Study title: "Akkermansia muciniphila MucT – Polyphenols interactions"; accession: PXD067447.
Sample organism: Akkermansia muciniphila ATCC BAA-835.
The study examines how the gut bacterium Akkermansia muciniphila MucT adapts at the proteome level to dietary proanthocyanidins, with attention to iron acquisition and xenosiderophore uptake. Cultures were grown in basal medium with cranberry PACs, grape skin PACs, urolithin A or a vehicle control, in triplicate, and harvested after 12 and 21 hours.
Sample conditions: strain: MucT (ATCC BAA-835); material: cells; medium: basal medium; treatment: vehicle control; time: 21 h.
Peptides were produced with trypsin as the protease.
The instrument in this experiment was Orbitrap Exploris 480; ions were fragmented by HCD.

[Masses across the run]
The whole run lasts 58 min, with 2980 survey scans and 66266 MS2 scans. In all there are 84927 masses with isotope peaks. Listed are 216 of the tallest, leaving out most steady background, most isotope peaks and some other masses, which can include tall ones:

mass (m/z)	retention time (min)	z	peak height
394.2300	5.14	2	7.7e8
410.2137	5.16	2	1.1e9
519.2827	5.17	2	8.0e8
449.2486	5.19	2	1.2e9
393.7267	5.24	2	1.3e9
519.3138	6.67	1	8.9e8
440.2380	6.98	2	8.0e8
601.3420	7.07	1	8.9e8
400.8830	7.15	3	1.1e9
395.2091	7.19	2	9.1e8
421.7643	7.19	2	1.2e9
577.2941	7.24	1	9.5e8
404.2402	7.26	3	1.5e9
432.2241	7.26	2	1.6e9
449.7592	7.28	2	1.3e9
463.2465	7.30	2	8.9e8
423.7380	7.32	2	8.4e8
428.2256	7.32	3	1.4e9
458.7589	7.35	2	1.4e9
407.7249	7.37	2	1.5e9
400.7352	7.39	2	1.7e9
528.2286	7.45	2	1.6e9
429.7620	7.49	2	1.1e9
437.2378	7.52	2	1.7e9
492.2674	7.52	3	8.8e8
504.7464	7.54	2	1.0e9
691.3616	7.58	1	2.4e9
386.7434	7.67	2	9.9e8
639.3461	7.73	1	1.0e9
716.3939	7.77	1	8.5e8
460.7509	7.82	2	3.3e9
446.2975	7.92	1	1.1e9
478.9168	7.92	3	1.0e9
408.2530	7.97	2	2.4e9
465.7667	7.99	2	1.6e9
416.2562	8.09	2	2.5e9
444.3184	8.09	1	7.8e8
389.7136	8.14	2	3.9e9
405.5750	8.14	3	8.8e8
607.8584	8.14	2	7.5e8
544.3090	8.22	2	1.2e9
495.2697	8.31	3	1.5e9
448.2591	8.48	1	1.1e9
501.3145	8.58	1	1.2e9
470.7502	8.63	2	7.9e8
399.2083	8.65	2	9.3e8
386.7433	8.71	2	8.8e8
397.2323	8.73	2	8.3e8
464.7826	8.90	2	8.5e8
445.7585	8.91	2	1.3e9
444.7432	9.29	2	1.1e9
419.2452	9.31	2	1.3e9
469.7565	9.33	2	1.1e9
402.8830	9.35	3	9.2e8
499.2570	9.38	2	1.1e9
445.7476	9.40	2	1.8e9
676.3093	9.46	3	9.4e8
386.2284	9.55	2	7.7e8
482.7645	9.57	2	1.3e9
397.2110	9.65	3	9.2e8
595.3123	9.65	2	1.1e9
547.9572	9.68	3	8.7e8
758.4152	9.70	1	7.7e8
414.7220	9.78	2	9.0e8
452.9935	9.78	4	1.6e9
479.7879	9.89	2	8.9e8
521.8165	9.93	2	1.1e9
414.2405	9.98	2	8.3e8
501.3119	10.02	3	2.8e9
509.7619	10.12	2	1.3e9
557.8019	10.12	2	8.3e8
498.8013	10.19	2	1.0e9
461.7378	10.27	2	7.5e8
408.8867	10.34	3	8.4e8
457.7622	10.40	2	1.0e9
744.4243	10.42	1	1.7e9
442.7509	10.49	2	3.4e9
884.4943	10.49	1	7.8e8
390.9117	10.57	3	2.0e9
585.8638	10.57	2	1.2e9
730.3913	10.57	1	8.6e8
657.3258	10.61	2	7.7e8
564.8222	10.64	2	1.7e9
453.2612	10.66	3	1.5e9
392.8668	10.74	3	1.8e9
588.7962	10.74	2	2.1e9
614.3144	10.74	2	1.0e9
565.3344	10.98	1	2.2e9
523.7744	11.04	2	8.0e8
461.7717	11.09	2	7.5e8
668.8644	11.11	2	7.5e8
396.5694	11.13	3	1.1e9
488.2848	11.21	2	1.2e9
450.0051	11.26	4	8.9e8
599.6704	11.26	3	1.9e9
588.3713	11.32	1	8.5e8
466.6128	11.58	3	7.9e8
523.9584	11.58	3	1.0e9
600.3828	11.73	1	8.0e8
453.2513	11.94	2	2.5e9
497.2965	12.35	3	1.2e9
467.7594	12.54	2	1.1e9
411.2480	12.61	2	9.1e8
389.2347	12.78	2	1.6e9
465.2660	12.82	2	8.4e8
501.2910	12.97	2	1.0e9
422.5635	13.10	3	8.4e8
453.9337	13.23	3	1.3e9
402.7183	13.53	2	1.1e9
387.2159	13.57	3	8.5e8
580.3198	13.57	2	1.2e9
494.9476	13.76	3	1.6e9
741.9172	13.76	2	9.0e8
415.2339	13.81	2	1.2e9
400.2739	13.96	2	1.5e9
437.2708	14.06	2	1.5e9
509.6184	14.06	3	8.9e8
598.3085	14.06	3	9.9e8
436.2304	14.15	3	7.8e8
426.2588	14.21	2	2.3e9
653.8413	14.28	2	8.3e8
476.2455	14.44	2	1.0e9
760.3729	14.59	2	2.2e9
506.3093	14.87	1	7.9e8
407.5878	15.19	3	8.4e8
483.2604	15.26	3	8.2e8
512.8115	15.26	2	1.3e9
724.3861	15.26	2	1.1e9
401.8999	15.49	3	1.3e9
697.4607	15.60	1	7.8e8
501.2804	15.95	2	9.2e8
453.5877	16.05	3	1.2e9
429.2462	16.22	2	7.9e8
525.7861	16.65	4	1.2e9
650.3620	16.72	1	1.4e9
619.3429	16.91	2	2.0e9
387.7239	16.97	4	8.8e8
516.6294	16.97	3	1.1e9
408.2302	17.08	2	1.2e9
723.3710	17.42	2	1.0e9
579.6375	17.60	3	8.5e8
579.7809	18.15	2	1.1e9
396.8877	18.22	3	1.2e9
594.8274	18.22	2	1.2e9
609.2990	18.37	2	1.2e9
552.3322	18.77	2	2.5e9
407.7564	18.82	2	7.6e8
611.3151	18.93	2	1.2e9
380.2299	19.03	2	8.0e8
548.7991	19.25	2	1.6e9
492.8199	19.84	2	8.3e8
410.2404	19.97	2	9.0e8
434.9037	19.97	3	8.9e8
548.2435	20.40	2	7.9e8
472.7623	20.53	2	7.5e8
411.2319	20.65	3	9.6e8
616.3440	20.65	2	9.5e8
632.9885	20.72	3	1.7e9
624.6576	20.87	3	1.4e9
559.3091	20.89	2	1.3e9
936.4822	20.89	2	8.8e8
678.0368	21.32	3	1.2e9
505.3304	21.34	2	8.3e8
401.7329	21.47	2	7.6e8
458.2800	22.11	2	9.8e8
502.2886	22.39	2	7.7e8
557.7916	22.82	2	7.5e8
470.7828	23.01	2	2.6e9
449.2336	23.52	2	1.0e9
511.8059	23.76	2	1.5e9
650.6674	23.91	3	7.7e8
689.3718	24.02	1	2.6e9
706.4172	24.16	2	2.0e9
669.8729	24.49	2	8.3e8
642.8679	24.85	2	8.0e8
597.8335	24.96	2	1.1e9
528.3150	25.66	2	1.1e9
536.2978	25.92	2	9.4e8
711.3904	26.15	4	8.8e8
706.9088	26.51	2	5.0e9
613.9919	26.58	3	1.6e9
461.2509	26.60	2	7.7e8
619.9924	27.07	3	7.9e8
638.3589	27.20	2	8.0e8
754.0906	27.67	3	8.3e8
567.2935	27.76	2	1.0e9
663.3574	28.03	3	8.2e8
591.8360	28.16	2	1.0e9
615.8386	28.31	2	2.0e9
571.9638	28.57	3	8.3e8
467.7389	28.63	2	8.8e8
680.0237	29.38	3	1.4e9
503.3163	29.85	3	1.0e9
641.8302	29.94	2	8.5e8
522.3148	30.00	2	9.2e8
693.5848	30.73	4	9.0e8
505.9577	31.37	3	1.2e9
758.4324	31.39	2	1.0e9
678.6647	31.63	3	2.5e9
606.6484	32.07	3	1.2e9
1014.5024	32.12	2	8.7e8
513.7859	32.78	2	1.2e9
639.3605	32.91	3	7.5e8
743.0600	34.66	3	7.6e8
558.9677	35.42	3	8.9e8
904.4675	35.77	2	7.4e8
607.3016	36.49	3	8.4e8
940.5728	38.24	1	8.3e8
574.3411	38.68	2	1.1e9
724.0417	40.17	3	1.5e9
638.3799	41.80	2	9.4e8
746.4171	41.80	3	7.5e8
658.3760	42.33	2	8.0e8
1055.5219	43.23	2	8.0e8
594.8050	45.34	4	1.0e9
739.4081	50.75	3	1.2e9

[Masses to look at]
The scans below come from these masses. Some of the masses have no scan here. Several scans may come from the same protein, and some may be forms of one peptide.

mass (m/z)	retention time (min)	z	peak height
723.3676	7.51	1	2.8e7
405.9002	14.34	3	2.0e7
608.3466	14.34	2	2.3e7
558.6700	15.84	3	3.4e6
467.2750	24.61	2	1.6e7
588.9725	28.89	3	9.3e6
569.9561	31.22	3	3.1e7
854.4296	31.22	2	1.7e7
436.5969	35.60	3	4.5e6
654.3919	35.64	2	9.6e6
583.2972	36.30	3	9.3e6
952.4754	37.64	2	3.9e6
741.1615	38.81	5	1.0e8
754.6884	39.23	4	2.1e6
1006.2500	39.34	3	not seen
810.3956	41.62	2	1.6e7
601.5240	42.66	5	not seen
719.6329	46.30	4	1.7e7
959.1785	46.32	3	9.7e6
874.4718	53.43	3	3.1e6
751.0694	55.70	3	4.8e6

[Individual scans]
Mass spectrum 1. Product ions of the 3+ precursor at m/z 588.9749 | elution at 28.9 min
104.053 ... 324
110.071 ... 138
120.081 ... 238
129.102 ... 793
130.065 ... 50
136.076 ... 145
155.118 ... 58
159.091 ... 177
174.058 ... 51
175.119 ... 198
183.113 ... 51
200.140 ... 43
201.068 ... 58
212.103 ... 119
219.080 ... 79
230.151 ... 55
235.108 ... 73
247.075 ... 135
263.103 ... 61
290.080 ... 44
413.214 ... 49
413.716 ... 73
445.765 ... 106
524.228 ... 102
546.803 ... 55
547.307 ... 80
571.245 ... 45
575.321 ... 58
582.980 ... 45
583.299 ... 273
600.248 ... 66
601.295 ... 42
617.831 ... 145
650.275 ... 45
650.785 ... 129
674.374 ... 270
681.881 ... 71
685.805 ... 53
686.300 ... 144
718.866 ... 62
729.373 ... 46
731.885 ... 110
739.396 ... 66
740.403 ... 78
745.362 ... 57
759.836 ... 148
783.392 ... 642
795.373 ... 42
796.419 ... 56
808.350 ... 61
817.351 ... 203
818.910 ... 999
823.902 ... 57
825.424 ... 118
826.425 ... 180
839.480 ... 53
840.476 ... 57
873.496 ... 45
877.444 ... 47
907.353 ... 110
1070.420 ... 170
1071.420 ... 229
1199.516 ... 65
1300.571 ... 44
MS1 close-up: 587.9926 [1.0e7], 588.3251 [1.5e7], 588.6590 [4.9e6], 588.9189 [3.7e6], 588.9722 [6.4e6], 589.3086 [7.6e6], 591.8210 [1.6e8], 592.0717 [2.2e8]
Matched peaks: 175.12 y1, 445.77 y7++, 617.83 y10++, 674.37 y11++, 731.89 y12++, 783.39 y13++, 818.91 y14++, 200.14 b2, 873.50 y7-NH3, 183.11 b2-NH3, 583.30 precursor-NH3+++, 290.08 internal ACD, 120.08 immonium F
Peptide candidates:
- KACDITNEGFRELLR (99%)
From: Xaa-Pro aminopeptidase (Amuc_1106, B2UR47)

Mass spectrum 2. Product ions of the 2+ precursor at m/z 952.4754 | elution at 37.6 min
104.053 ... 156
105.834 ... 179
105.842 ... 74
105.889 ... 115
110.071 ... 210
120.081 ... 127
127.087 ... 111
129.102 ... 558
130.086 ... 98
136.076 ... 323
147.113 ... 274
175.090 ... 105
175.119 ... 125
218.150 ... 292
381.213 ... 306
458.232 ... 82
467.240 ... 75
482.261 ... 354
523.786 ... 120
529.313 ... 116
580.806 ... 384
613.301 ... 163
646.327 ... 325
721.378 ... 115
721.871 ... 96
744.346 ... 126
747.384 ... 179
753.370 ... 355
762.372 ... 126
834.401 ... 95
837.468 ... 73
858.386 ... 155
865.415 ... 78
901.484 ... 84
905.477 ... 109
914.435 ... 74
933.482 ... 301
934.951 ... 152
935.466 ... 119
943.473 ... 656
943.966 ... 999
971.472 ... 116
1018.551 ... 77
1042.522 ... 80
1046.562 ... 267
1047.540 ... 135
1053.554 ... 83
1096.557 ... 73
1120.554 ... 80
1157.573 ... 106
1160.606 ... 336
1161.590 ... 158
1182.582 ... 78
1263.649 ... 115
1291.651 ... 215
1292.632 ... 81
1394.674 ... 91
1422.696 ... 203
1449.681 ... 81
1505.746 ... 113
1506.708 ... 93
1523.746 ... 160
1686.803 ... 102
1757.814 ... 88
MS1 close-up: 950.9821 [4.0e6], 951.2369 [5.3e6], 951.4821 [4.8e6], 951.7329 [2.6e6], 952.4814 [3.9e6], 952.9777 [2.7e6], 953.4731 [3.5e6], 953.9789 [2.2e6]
Matched peaks: 147.11 y1, 218.15 y2, 381.21 y3, 482.26 y4, 613.30 y5, 744.35 y6, 858.39 y7, 971.47 y8, 1157.57 y10, 1449.68 y12, 747.38 b6, 834.40 b7, 933.48 b8, 467.24 b8++, 1046.56 b9, 523.79 b9++, 1160.61 b10, 580.81 b10++, 1291.65 b11, 646.33 b11++, 1422.70 b12, 1523.75 b13, 762.37 b13++, 1686.80 b14, 1757.81 b15, 129.10 y1-H2O, 130.09 y1-NH3, 458.23 b8-H2O++, 1505.75 b13-H2O, 1506.71 b13-NH3, 753.37 b13-H2O++, 1263.65 a11, 943.47 precursor-H2O++, 943.97 precursor-NH3++, 104.05 immonium M, 136.08 immonium Y
Peptide candidates:
- QRAVYESVLNMMTYAK (99%)
From: Xaa-Pro aminopeptidase (Amuc_1106, B2UR47)

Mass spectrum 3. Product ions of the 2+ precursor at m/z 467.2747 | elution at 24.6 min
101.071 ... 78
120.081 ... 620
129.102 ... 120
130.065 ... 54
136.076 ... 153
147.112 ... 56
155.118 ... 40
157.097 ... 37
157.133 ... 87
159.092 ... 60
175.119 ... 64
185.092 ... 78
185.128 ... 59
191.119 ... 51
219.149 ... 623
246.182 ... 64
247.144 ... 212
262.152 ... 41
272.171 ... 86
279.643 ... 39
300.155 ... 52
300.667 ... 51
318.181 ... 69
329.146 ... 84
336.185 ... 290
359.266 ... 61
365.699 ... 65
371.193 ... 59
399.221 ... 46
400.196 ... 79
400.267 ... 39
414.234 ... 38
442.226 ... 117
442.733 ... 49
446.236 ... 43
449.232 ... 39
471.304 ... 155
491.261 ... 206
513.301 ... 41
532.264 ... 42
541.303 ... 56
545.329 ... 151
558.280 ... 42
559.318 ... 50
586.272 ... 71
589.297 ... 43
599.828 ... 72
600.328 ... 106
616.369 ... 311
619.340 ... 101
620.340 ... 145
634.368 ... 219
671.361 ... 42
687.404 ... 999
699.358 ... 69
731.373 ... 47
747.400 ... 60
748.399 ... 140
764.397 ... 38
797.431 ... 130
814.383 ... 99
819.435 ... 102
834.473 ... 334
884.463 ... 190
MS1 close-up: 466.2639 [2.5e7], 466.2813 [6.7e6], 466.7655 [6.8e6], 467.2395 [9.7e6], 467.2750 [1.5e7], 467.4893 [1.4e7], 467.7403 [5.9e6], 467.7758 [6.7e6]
Matched peaks: 147.11 y1, 246.18 y2, 359.27 y3, 545.33 y5, 616.37 y6, 687.40 y7, 834.47 y8, 247.14 b2, 318.18 b3, 446.24 b5, 129.10 y1-H2O, 219.15 a2, 300.16 internal GEL, 329.15 internal AAGE, 371.19 internal AGEL, 399.22 internal GELV, 120.08 immonium F
Peptide candidates:
- VFAAGELVK (99%)
From: Xaa-Pro aminopeptidase (Amuc_1106, B2UR47)
Likely interfering peptide: AGDRWIADPSYYAKPR [z=4] - 175.12 y1, 272.17 y2, 400.20 b4, 400.27 y3, 471.30 y4, 586.27 b5, 634.37 y5, 699.36 b6, 797.43 y6, 884.46 y7

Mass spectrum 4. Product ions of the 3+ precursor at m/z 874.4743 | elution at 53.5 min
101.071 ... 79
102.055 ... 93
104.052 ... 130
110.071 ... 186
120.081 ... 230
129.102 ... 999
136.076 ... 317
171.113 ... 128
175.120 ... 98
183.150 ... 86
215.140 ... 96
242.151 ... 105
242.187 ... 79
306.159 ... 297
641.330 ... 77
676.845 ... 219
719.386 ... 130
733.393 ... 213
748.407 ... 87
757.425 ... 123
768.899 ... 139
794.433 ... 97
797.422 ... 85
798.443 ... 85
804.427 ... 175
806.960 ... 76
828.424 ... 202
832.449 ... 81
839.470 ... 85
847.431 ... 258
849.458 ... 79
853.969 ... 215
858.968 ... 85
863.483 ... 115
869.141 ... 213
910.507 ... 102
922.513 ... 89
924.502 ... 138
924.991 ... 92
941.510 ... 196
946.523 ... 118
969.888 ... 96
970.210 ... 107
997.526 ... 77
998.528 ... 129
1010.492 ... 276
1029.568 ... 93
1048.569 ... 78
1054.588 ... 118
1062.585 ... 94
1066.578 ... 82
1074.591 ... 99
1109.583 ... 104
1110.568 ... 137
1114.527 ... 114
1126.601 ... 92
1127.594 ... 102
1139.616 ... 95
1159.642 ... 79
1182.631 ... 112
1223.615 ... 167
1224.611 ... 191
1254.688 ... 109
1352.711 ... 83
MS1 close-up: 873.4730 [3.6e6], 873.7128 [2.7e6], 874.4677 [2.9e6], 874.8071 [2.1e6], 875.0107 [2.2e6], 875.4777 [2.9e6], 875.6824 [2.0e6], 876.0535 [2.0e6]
Matched peaks: 175.12 y1, 306.16 y2, 847.43 y7, 1010.49 y8, 1109.58 y9, 1223.62 y10, 997.53 y17++, 757.43 b6-H2O, 1139.62 b10-H2O, 748.41 b13-NH3++, 102.06 a1, 215.14 a2, 104.05 immonium M, 120.08 immonium F, 136.08 immonium Y, 1224.61 y10 13C
Peptide candidates:
- ELKEKFPDAVLKNVYEILADMR (90%)
From: Xaa-Pro aminopeptidase (Amuc_1106, B2UR47)

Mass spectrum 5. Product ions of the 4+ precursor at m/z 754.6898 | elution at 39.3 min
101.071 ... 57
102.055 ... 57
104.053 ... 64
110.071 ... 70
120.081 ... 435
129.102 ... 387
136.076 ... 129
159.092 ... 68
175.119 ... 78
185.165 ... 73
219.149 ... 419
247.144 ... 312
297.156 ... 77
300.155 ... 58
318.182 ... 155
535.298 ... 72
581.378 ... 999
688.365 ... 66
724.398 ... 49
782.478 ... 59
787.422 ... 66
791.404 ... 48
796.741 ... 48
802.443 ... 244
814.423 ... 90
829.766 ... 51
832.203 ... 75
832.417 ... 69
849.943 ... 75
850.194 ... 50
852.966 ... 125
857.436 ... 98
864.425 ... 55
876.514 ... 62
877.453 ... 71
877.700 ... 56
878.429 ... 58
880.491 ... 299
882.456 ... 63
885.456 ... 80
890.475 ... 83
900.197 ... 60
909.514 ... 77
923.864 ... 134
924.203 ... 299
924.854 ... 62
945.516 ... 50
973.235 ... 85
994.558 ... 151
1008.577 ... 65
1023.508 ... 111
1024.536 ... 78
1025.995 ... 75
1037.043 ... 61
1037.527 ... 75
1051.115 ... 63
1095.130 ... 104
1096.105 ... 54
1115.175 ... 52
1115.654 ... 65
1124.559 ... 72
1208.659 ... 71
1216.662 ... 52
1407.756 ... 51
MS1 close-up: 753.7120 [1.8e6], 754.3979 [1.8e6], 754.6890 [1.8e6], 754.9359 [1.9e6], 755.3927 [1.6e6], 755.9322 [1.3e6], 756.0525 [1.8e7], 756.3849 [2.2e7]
Matched peaks: 175.12 y1, 581.38 y5, 880.49 y8, 1008.58 y9, 1208.66 y11, 802.44 y15++, 535.30 y15+++, 852.97 y16++, 909.51 y17++, 994.56 y19++, 1051.12 y20++, 876.51 y25+++, 900.20 y26+++, 923.86 y27+++, 247.14 b2, 318.18 b3, 688.37 b7, 787.42 b8, 219.15 a2, 297.16 internal PAQ, 300.16 internal GEL, 101.07 immonium Q, 102.06 immonium E, 120.08 immonium F, 924.20 y27+++ 13C
Peptide candidates:
- VFAAGELVKLGLITPAQVAEKPSDPPIVR (99%)
From: Xaa-Pro aminopeptidase (Amuc_1106, B2UR47)

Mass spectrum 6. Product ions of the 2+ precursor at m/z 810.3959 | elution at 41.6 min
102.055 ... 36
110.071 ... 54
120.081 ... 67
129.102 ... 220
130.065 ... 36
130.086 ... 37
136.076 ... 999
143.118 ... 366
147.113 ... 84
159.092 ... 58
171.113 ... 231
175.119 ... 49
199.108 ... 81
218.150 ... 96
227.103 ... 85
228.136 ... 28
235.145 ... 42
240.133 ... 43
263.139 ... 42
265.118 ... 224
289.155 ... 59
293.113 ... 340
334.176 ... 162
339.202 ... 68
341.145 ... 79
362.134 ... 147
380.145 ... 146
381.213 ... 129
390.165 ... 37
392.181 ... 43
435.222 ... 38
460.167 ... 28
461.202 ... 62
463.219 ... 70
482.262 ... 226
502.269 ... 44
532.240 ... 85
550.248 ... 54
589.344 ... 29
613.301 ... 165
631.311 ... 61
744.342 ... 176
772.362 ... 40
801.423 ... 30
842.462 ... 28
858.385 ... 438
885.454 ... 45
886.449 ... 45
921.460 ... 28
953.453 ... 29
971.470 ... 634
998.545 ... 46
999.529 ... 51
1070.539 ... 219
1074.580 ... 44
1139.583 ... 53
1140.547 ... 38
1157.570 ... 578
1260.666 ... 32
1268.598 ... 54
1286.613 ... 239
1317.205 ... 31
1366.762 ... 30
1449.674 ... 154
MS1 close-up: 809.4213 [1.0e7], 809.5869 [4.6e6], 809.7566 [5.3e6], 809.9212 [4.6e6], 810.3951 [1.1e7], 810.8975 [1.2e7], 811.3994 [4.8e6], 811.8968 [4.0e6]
Compared with scan 2, this peptide measures about 284.16 Da lighter. Shared peaks include scan 2's y3, y4, y5, y6, y7, y8, y10 and y12. Shifted by that mass: scan 2's b6 to 463.22 (b4 here), b7 to 550.25 (b5 here).
Matched peaks: 147.11 y1, 218.15 y2, 381.21 y3, 482.26 y4, 613.30 y5, 744.34 y6, 858.39 y7, 971.47 y8, 1070.54 y9, 1157.57 y10, 1286.61 y11, 1449.67 y12, 171.11 b2, 334.18 b3, 463.22 b4, 550.25 b5, 129.10 y1-H2O, 130.09 y1-NH3, 953.45 y8-H2O, 1140.55 y10-NH3, 1268.60 y11-H2O, 532.24 b5-H2O, 631.31 b6-H2O, 143.12 a2, 435.22 a4, 228.14 internal LN, 235.15 internal VY-CO, 263.14 internal VY, 265.12 internal TY, 293.11 internal YE, 362.13 internal YES-H2O, 380.15 internal YES, 392.18 internal VYE, 102.06 immonium E, 136.08 immonium Y
Peptide candidates:
- AVYESVLNMMTYAK (99%)
From: Xaa-Pro aminopeptidase (Amuc_1106, B2UR47)

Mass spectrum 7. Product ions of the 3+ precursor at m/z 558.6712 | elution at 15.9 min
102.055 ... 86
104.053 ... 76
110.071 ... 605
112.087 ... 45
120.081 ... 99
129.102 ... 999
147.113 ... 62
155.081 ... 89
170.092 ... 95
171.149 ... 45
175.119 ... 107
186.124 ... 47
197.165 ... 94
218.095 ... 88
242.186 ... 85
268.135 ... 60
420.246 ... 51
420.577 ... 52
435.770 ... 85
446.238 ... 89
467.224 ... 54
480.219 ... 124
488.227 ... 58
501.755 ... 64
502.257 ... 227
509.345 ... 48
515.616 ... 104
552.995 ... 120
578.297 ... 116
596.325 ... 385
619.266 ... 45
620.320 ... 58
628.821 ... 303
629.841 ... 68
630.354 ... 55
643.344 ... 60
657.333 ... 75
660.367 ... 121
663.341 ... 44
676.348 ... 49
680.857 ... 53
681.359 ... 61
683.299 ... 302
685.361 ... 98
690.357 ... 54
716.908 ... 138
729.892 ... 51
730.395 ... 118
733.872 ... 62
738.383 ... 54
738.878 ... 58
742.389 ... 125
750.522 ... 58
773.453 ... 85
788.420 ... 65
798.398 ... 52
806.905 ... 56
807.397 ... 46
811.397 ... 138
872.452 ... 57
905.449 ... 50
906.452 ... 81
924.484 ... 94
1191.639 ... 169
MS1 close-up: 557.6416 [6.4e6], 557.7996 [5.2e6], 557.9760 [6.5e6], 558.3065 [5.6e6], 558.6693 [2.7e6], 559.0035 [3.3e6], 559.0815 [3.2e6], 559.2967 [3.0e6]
Matched peaks: 175.12 y1, 467.22 y3, 683.30 y5, 811.40 y6, 924.48 y7, 1191.64 y10, 596.33 y10++, 660.37 y11++, 716.91 y12++, 773.45 y13++, 242.19 b2, 750.52 b7, 553.00 precursor-NH3+++, 509.35 internal PGILK, 102.06 immonium E, 112.09 immonium R-NH3
Peptide candidates:
- KILKPGILKSEYER (99%)
From: Xaa-Pro aminopeptidase (Amuc_1106, B2UR47)

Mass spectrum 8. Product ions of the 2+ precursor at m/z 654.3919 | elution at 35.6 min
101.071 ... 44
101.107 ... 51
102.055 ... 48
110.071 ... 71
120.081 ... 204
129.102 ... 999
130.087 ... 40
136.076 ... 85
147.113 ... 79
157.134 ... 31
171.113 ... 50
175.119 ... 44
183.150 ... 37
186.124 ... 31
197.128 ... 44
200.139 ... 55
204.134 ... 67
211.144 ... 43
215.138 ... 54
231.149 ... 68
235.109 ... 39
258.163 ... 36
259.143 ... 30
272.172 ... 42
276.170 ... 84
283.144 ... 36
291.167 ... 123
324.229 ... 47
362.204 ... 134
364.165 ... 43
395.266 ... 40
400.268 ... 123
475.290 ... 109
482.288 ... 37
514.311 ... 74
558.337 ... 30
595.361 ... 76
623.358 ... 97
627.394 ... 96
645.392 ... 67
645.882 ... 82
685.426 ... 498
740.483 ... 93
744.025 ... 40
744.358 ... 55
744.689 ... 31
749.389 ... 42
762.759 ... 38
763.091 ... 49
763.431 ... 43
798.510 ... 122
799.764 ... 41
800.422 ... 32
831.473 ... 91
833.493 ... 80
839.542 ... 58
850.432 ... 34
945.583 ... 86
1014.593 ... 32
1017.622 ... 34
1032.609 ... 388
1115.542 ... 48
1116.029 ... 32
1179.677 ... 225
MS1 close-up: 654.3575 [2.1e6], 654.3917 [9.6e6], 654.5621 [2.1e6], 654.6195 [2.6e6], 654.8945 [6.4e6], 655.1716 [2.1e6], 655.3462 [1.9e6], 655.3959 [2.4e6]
Matched peaks: 147.11 y1, 204.13 y2, 291.17 y3, 362.20 y4, 475.29 y5, 685.43 y7, 798.51 y8, 945.58 y9, 1032.61 y10, 1179.68 y11, 276.17 b2, 623.36 b5, 833.49 b7, 1017.62 b9, 129.10 y1-H2O, 130.09 y1-NH3, 186.12 y2-H2O, 1014.59 y10-H2O, 258.16 b2-H2O, 259.14 b2-NH3, 101.11 a1, 595.36 a5, 645.39 precursor-H2O++, 645.88 precursor-NH3++, 183.15 internal LP-CO, 211.14 internal LP, 235.11 internal FS, 324.23 internal LPI, 395.27 internal PIIA, 120.08 immonium F
Peptide candidates:
- KFSFLPIIASGK (99%)
From: Xaa-Pro aminopeptidase (Amuc_1106, B2UR47)
Likely interfering peptide: VTEKDFVKVDGRHMTPMEEVVVLLNKPR [z=5] - 175.12 y1, 272.17 y2, 400.27 y3, 514.31 y4, 627.39 y5, 740.48 y6, 839.54 y7

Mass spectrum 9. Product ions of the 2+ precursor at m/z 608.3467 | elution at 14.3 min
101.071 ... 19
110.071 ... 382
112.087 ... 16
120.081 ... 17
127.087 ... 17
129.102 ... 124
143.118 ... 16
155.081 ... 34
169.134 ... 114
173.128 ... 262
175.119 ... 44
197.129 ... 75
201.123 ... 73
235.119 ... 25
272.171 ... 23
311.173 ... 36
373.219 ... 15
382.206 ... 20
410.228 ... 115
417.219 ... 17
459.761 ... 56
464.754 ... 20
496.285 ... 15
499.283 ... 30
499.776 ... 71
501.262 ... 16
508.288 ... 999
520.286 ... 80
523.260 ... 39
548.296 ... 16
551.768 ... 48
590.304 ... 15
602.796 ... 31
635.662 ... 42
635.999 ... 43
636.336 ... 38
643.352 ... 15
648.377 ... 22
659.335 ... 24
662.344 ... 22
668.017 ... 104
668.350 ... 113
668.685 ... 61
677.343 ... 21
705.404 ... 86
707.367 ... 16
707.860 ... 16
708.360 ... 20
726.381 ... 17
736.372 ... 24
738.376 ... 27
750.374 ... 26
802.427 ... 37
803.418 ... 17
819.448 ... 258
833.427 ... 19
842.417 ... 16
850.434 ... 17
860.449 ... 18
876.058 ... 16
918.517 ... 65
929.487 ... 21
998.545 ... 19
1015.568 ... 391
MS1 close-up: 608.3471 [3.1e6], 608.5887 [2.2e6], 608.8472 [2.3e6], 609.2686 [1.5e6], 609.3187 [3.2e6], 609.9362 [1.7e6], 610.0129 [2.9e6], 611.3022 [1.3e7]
Matched peaks: 175.12 y1, 272.17 y2, 373.22 y3, 520.29 y4, 648.38 y5, 705.40 y6, 819.45 y7, 410.23 y7++, 918.52 y8, 459.76 y8++, 1015.57 y9, 508.29 y9++, 201.12 b2, 802.43 y7-NH3, 998.55 y9-NH3, 499.28 y9-H2O++, 499.78 y9-NH3++, 173.13 a2, 169.13 internal VP-CO, 197.13 internal VP, 311.17 internal PVN, 496.29 internal PVNGK, 643.35 internal PVNGKF, 112.09 immonium R-NH3, 120.08 immonium F
Peptide candidates:
- TVPVNGKFTPR (99%)
From: Xaa-Pro aminopeptidase (Amuc_1106, B2UR47)

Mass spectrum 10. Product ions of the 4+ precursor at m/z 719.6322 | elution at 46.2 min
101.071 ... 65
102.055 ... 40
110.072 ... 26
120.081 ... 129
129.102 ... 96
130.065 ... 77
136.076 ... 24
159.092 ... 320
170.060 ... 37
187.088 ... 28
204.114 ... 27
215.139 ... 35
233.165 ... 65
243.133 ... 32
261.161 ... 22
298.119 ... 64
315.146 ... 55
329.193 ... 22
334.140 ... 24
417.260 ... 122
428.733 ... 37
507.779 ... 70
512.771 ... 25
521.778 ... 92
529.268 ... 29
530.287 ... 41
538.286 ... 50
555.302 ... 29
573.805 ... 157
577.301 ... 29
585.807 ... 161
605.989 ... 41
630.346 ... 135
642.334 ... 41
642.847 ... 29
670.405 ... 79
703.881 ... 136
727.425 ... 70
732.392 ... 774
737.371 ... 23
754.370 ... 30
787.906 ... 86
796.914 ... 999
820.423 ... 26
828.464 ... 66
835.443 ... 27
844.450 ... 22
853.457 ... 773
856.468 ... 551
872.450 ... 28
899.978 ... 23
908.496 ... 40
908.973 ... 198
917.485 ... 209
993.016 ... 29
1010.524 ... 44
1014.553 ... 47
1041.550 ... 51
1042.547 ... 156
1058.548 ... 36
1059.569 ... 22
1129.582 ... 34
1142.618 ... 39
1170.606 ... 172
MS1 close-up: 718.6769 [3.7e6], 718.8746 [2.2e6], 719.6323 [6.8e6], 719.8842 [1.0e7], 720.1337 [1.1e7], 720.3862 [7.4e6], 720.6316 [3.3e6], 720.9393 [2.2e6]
Matched peaks: 329.19 y3, 538.29 y9++, 573.81 y10++, 630.35 y11++, 703.88 y12++, 732.39 y13++, 796.91 y14++, 853.46 y15++, 917.49 y16++, 1010.52 y17++, 820.42 y22+++, 872.45 y23+++, 261.16 b2, 417.26 b3, 670.41 b6, 727.43 b7, 856.47 b8, 1042.55 b9, 521.78 b9++, 1170.61 b10, 585.81 b10++, 555.30 y5-NH3, 1058.55 y9-NH3, 1129.58 y10-NH3, 787.91 y14-H2O++, 844.45 y15-H2O++, 908.97 y16-NH3++, 512.77 b9-H2O++, 233.17 a2, 1014.55 a9, 1142.62 a10, 215.14 internal IE-CO, 243.13 internal IE, 315.15 internal WQ, 334.14 internal EGF, 101.07 immonium Q, 102.06 immonium E, 120.08 immonium F, 159.09 immonium W
Peptide candidates:
- FIRPGVGEWQIEGFLANEFISRGPR (99%)
From: Xaa-Pro aminopeptidase (Amuc_1106, B2UR47)

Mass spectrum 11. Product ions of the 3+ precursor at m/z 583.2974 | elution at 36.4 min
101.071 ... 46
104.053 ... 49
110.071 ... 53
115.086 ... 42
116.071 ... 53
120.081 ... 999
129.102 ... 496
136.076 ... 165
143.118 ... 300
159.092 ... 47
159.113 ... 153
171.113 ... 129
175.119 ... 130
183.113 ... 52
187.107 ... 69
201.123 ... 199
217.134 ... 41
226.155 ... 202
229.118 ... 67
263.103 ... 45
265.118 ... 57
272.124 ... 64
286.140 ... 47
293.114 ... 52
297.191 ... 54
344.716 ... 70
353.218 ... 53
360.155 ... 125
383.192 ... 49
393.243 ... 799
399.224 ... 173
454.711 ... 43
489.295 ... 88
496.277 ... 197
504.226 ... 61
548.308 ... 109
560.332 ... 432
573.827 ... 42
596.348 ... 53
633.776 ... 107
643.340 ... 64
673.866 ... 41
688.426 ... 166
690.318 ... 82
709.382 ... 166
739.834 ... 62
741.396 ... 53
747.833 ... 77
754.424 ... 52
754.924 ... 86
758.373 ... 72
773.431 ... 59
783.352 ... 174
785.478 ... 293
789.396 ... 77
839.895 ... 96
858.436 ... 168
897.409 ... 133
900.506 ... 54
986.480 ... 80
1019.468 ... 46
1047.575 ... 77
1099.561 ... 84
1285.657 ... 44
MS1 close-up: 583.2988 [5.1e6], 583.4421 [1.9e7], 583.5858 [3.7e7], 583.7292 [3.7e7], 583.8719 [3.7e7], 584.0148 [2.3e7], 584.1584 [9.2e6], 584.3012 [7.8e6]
Compared with scan 6, the neutral mass is about 128.09 Da heavier. The peaks in common include scan 6's b2. Shifted by that mass: that scan's y5 to 741.40 (y6 here), y7 to 986.48 (y8 here), y8 to 1099.56 (y9 here), y10 to 1285.66 (y11 here).
Matched peaks: 741.40 y6, 986.48 y8, 1099.56 y9, 1285.66 y11, 643.34 y11++, 789.40 y13++, 171.11 b2, 129.10 y1-H2O, 858.44 b8-H2O, 143.12 a2, 104.05 immonium M, 136.08 immonium Y
Peptide candidates:
- AVYESVLNMMTYAKK (90%)
From: Xaa-Pro aminopeptidase (Amuc_1106, B2UR47)

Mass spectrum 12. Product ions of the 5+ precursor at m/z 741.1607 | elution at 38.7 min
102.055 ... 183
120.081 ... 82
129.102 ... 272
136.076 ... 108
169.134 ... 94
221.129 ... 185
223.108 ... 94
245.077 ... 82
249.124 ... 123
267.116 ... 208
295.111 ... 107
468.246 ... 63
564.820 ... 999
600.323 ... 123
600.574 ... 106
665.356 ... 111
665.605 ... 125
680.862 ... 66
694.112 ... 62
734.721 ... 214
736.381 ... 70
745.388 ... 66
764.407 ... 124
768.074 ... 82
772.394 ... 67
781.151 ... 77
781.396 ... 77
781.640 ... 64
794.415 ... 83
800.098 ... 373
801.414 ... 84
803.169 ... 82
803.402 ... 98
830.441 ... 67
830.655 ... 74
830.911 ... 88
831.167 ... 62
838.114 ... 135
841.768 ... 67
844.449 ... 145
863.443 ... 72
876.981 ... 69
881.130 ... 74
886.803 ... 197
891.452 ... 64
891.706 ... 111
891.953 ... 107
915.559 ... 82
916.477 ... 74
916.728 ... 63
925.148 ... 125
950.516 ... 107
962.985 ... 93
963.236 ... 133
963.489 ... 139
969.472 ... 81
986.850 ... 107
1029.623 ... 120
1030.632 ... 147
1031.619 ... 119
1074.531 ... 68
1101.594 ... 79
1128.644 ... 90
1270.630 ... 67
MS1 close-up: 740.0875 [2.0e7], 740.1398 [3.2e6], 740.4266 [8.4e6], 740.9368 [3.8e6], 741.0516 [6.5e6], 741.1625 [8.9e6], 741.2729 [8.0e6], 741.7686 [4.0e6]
Matched peaks: no ion series assigned
Peptide candidates: no peptide assigned

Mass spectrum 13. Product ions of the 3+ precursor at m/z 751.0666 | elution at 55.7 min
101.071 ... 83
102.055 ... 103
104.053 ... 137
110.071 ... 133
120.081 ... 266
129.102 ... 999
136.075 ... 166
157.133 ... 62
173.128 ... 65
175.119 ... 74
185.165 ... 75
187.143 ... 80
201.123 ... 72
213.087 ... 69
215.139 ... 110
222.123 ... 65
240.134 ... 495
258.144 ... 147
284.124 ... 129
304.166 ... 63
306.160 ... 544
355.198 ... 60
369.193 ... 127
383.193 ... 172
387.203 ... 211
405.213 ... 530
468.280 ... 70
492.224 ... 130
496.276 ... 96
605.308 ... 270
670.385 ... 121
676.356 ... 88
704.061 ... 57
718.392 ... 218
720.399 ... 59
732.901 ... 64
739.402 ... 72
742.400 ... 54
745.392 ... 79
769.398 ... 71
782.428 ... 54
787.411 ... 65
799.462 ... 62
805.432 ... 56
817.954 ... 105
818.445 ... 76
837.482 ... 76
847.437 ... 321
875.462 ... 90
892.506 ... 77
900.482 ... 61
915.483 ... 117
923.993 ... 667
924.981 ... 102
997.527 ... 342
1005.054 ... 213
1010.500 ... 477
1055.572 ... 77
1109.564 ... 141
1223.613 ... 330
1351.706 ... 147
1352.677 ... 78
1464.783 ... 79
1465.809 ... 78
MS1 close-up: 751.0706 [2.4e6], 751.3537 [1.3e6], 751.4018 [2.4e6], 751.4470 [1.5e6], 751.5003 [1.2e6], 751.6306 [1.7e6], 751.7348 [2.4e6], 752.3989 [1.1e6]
Compared with scan 4, this peptide measures about 370.22 Da lighter. Shared peaks include scan 4's y1, y2, y7, y8, y9, y10 and y17++.
Matched peaks: 175.12 y1, 306.16 y2, 492.22 y4, 605.31 y5, 718.39 y6, 847.44 y7, 1010.50 y8, 1109.56 y9, 1223.61 y10, 1351.71 y11, 676.36 y11++, 1464.78 y12, 732.90 y12++, 782.43 y13++, 817.95 y14++, 875.46 y15++, 923.99 y16++, 997.53 y17++, 258.14 b2, 405.21 b3, 900.48 b8, 915.48 y16-NH3++, 240.13 b2-H2O, 387.20 b3-H2O, 769.40 b7-H2O, 102.06 a1, 745.39 precursor-NH3+++, 213.09 internal PD, 284.12 internal PDA, 383.19 internal PDAV, 496.28 internal PDAVL, 104.05 immonium M, 120.08 immonium F, 136.08 immonium Y
Peptide candidates:
- EKFPDAVLKNVYEILADMR (99%)
From: Xaa-Pro aminopeptidase (Amuc_1106, B2UR47)

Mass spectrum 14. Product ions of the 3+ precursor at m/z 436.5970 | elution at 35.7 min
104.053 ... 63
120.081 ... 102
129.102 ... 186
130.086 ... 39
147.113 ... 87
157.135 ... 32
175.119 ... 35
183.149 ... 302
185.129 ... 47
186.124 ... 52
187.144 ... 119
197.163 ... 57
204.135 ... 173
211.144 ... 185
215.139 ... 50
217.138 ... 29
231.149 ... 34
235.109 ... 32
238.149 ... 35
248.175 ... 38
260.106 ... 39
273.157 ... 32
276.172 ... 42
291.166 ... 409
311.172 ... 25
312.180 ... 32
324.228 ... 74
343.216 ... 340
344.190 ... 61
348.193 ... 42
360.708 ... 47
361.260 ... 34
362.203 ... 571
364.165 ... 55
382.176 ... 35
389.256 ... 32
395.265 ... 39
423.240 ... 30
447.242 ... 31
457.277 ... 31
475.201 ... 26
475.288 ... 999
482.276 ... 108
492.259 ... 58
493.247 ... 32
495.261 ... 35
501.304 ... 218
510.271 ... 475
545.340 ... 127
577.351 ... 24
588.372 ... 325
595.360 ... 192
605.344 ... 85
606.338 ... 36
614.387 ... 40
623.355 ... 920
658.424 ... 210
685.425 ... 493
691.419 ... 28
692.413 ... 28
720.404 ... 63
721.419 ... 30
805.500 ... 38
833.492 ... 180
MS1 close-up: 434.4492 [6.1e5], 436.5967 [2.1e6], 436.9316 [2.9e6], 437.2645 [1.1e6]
Same neutral mass as scan 8, at another charge and at about the same time. The peaks in common include scan 8's b5, b7, y1, y2, y3, y4, y5 and y7.
Matched peaks: 147.11 y1, 204.14 y2, 291.17 y3, 362.20 y4, 475.29 y5, 238.15 y5++, 588.37 y6, 685.43 y7, 343.22 y7++, 276.17 b2, 510.27 b4, 623.36 b5, 312.18 b5++, 720.40 b6, 360.71 b6++, 833.49 b7, 129.10 y1-H2O, 130.09 y1-NH3, 186.12 y2-H2O, 273.16 y3-H2O, 344.19 y4-H2O, 457.28 y5-H2O, 492.26 b4-H2O, 493.25 b4-NH3, 605.34 b5-H2O, 248.18 a2, 482.28 a4, 595.36 a5, 692.41 a6, 805.50 a7, 157.14 internal IA-CO, 183.15 internal LP-CO, 185.13 internal IA, 211.14 internal LP, 235.11 internal FS, 324.23 internal LPI, 348.19 internal SFL, 364.17 internal FSF-H2O, 382.18 internal FSF, 395.27 internal PIIA, 495.26 internal FSFL, 120.08 immonium F
Peptide candidates:
- KFSFLPIIASGK (99%)
From: Xaa-Pro aminopeptidase (Amuc_1106, B2UR47)

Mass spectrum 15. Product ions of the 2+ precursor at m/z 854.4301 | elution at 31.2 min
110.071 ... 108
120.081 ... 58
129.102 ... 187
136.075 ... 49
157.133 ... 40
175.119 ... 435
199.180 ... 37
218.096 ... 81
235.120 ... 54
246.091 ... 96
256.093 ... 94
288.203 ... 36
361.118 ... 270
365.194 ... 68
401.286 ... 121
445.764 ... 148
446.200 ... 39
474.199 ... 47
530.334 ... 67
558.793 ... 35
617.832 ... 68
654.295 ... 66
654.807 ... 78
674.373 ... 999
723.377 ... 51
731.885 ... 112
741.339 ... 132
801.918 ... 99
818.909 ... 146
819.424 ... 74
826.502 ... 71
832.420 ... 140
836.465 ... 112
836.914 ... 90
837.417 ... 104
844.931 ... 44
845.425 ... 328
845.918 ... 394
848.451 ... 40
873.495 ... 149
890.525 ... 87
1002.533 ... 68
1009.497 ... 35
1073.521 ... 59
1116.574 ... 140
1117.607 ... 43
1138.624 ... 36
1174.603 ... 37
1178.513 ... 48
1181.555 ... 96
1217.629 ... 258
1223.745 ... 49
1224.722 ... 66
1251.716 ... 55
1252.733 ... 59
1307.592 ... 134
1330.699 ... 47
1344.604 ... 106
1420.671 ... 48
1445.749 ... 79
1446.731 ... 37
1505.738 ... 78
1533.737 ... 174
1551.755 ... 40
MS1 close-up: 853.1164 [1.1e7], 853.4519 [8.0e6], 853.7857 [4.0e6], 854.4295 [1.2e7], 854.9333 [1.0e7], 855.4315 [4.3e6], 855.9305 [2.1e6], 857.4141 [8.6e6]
Relative to scan 1, this peptide measures about 57.06 Da lighter. Recurring here: scan 1's y1, y7++, y10++, y11++ and y12++.
Matched peaks: 175.12 y1, 288.20 y2, 401.29 y3, 530.33 y4, 890.53 y7, 445.76 y7++, 617.83 y10++, 674.37 y11++, 731.89 y12++, 818.91 y13++, 246.09 b2, 361.12 b3, 474.20 b4, 1178.51 b10, 654.30 b11++, 1420.67 b12, 1533.74 b13, 873.50 y7-NH3, 1002.53 y8-NH3, 1116.57 y9-NH3, 558.79 y9-NH3++, 1217.63 y10-NH3, 1330.70 y11-NH3, 1445.75 y12-NH3, 723.38 y12-NH3++, 218.10 a2, 1505.74 a13, 845.43 precursor-H2O++, 845.92 precursor-NH3++, 120.08 immonium F
Peptide candidates:
- AC(+71.04)DITNEGFRELLR (90%)
From: Xaa-Pro aminopeptidase (Amuc_1106, B2UR47)

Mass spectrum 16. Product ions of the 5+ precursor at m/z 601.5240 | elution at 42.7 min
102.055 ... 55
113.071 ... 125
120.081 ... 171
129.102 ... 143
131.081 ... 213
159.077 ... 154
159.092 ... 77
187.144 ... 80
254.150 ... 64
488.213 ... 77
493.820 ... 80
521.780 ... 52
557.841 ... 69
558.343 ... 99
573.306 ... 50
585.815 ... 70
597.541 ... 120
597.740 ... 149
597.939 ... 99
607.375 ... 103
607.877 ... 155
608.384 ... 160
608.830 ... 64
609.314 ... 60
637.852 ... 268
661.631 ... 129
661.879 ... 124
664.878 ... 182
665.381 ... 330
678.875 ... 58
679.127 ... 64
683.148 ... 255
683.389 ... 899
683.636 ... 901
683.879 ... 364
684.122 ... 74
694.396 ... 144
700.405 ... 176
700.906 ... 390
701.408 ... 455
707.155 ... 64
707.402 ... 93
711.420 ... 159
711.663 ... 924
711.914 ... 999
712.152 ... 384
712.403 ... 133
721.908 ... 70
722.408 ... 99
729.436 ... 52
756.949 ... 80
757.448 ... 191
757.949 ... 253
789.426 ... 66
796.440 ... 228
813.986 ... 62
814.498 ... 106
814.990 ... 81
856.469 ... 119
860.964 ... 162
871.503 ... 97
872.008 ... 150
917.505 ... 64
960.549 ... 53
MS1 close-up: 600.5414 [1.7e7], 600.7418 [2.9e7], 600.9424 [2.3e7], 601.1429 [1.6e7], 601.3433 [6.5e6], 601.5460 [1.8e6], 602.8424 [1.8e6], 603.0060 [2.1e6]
Relative to scan 10, this peptide measures about 128.08 Da heavier. Recurring here: that scan's b8, b9++ and b10++. Shifted by that mass, divided by the ion's charge: that scan's y10++ to 637.85 (y11++ here), y11++ to 694.40 (y12++ here), y13++ to 796.44 (y14++ here), y14++ to 860.96 (y15++ here), y15++ to 917.51 (y16++ here).
Matched peaks: 637.85 y11++, 694.40 y12++, 796.44 y14++, 860.96 y15++, 917.51 y16++, 856.47 b8, 521.78 b9++, 585.82 b10++, 129.10 y1-H2O, 683.39 y6-NH3, 102.06 immonium E, 120.08 immonium F, 159.09 immonium W
Peptide candidates:
- FIRPGVGEWQIEGFLANEFISRGPRK (90%)
From: Xaa-Pro aminopeptidase (Amuc_1106, B2UR47)

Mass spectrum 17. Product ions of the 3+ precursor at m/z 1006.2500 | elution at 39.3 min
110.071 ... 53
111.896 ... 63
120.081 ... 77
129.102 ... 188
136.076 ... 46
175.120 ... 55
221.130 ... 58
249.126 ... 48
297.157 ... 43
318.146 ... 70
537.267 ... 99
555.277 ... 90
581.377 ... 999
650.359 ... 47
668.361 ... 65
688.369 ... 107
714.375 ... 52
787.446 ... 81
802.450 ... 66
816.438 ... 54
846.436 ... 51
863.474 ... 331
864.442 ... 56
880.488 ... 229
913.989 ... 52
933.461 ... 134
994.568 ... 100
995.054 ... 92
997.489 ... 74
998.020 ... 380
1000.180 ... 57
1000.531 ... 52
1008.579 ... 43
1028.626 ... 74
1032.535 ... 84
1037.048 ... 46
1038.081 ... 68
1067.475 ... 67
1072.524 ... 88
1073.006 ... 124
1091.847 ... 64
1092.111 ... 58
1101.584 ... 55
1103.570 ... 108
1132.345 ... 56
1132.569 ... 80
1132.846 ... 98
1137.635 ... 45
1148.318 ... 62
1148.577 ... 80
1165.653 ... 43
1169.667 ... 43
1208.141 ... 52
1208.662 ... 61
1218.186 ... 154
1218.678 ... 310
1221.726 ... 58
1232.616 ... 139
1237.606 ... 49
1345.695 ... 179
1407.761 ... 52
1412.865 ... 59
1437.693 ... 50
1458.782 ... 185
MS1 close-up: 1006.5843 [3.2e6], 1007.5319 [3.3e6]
Matched peaks: 175.12 y1, 581.38 y5, 880.49 y8, 1008.58 y9, 1137.64 y10, 1208.66 y11, 802.45 y15++, 994.57 y19++, 688.37 b7, 787.45 b8, 1028.63 b10, 1412.87 b14, 1218.19 b24++, 863.47 y8-NH3, 297.16 internal PAQ, 120.08 immonium F, 1218.68 b24++ 13C
Peptide candidates:
- VFAAGELVKLGLITPAQVAEKPSDPPIVR via the M+1 peak (90%)
From: Xaa-Pro aminopeptidase (Amuc_1106, B2UR47)

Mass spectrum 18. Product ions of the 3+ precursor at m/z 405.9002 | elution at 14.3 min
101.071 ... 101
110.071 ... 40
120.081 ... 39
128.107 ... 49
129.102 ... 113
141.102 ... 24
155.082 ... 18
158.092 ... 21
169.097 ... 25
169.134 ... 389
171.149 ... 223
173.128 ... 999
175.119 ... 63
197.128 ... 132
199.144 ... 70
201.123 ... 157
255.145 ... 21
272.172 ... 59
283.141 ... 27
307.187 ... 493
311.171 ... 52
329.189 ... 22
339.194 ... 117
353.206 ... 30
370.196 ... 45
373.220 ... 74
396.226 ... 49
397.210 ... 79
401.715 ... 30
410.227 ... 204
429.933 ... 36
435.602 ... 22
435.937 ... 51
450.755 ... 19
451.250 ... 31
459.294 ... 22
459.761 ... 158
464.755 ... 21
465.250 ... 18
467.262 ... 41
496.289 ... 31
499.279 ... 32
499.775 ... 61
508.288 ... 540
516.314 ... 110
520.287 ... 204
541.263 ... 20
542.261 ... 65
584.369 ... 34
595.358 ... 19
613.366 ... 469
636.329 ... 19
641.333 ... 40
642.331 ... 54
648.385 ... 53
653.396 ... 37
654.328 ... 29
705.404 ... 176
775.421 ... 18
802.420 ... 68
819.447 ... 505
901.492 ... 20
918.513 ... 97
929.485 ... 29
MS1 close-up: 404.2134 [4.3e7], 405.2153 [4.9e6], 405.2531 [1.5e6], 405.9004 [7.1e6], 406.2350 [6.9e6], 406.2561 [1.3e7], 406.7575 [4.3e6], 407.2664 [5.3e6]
The same neutral mass as scan 9, at another charge and at about the same time. Shared peaks include that scan's y4, y5, y6, y7, y7++, y8, y8++ and y9++.
Matched peaks: 175.12 y1, 272.17 y2, 373.22 y3, 520.29 y4, 648.39 y5, 705.40 y6, 353.21 y6++, 819.45 y7, 410.23 y7++, 918.51 y8, 459.76 y8++, 508.29 y9++, 339.19 y9+++, 201.12 b2, 158.09 y1-NH3, 255.15 y2-NH3, 802.42 y7-NH3, 401.72 y7-NH3++, 901.49 y8-NH3, 450.76 y8-H2O++, 451.25 y8-NH3++, 499.28 y9-H2O++, 499.78 y9-NH3++, 173.13 a2, 169.13 internal VP-CO, 197.13 internal VP, 311.17 internal PVN, 496.29 internal PVNGK, 120.08 immonium F
Peptide candidates:
- TVPVNGKFTPR (99%)
From: Xaa-Pro aminopeptidase (Amuc_1106, B2UR47)

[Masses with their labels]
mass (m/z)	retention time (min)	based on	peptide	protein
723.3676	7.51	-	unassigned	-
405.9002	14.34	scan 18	TVPVNGKFTPR	Xaa-Pro aminopeptidase (B2UR47)
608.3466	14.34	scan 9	TVPVNGKFTPR	Xaa-Pro aminopeptidase (B2UR47)
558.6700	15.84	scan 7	KILKPGILKSEYER	Xaa-Pro aminopeptidase (B2UR47)
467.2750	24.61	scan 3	VFAAGELVK	Xaa-Pro aminopeptidase (B2UR47)
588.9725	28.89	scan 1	KACDITNEGFRELLR	Xaa-Pro aminopeptidase (B2UR47)
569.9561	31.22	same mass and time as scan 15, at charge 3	AC(+71.04)DITNEGFRELLR	Xaa-Pro aminopeptidase (B2UR47)
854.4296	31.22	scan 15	AC(+71.04)DITNEGFRELLR	Xaa-Pro aminopeptidase (B2UR47)
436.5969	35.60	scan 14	KFSFLPIIASGK	Xaa-Pro aminopeptidase (B2UR47)
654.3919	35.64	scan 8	KFSFLPIIASGK	Xaa-Pro aminopeptidase (B2UR47)
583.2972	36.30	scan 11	AVYESVLNMMTYAKK	Xaa-Pro aminopeptidase (B2UR47)
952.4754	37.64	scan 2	QRAVYESVLNMMTYAK	Xaa-Pro aminopeptidase (B2UR47)
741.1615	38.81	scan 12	unassigned	-
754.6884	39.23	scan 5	VFAAGELVKLGLITPAQVAEKPSDPPIVR	Xaa-Pro aminopeptidase (B2UR47)
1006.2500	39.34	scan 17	VFAAGELVKLGLITPAQVAEKPSDPPIVR via the M+1 peak	Xaa-Pro aminopeptidase (B2UR47)
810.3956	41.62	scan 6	AVYESVLNMMTYAK	Xaa-Pro aminopeptidase (B2UR47)
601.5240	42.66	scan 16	FIRPGVGEWQIEGFLANEFISRGPRK	Xaa-Pro aminopeptidase (B2UR47)
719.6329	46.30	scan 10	FIRPGVGEWQIEGFLANEFISRGPR	Xaa-Pro aminopeptidase (B2UR47)
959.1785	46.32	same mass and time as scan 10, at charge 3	FIRPGVGEWQIEGFLANEFISRGPR	Xaa-Pro aminopeptidase (B2UR47)
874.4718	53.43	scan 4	ELKEKFPDAVLKNVYEILADMR	Xaa-Pro aminopeptidase (B2UR47)
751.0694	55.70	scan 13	EKFPDAVLKNVYEILADMR	Xaa-Pro aminopeptidase (B2UR47)

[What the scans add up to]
- Scans 1, 2, 3, 4, 5, 6, 7, 8, 9, 10, 11, 13, 14, 15, 16, 17 and 18: 14 peptides of Xaa-Pro aminopeptidase (Amuc_1106, B2UR47). These scans cover residues 153-174, 187-238, 276-316 and 320-348 of its 427 residues.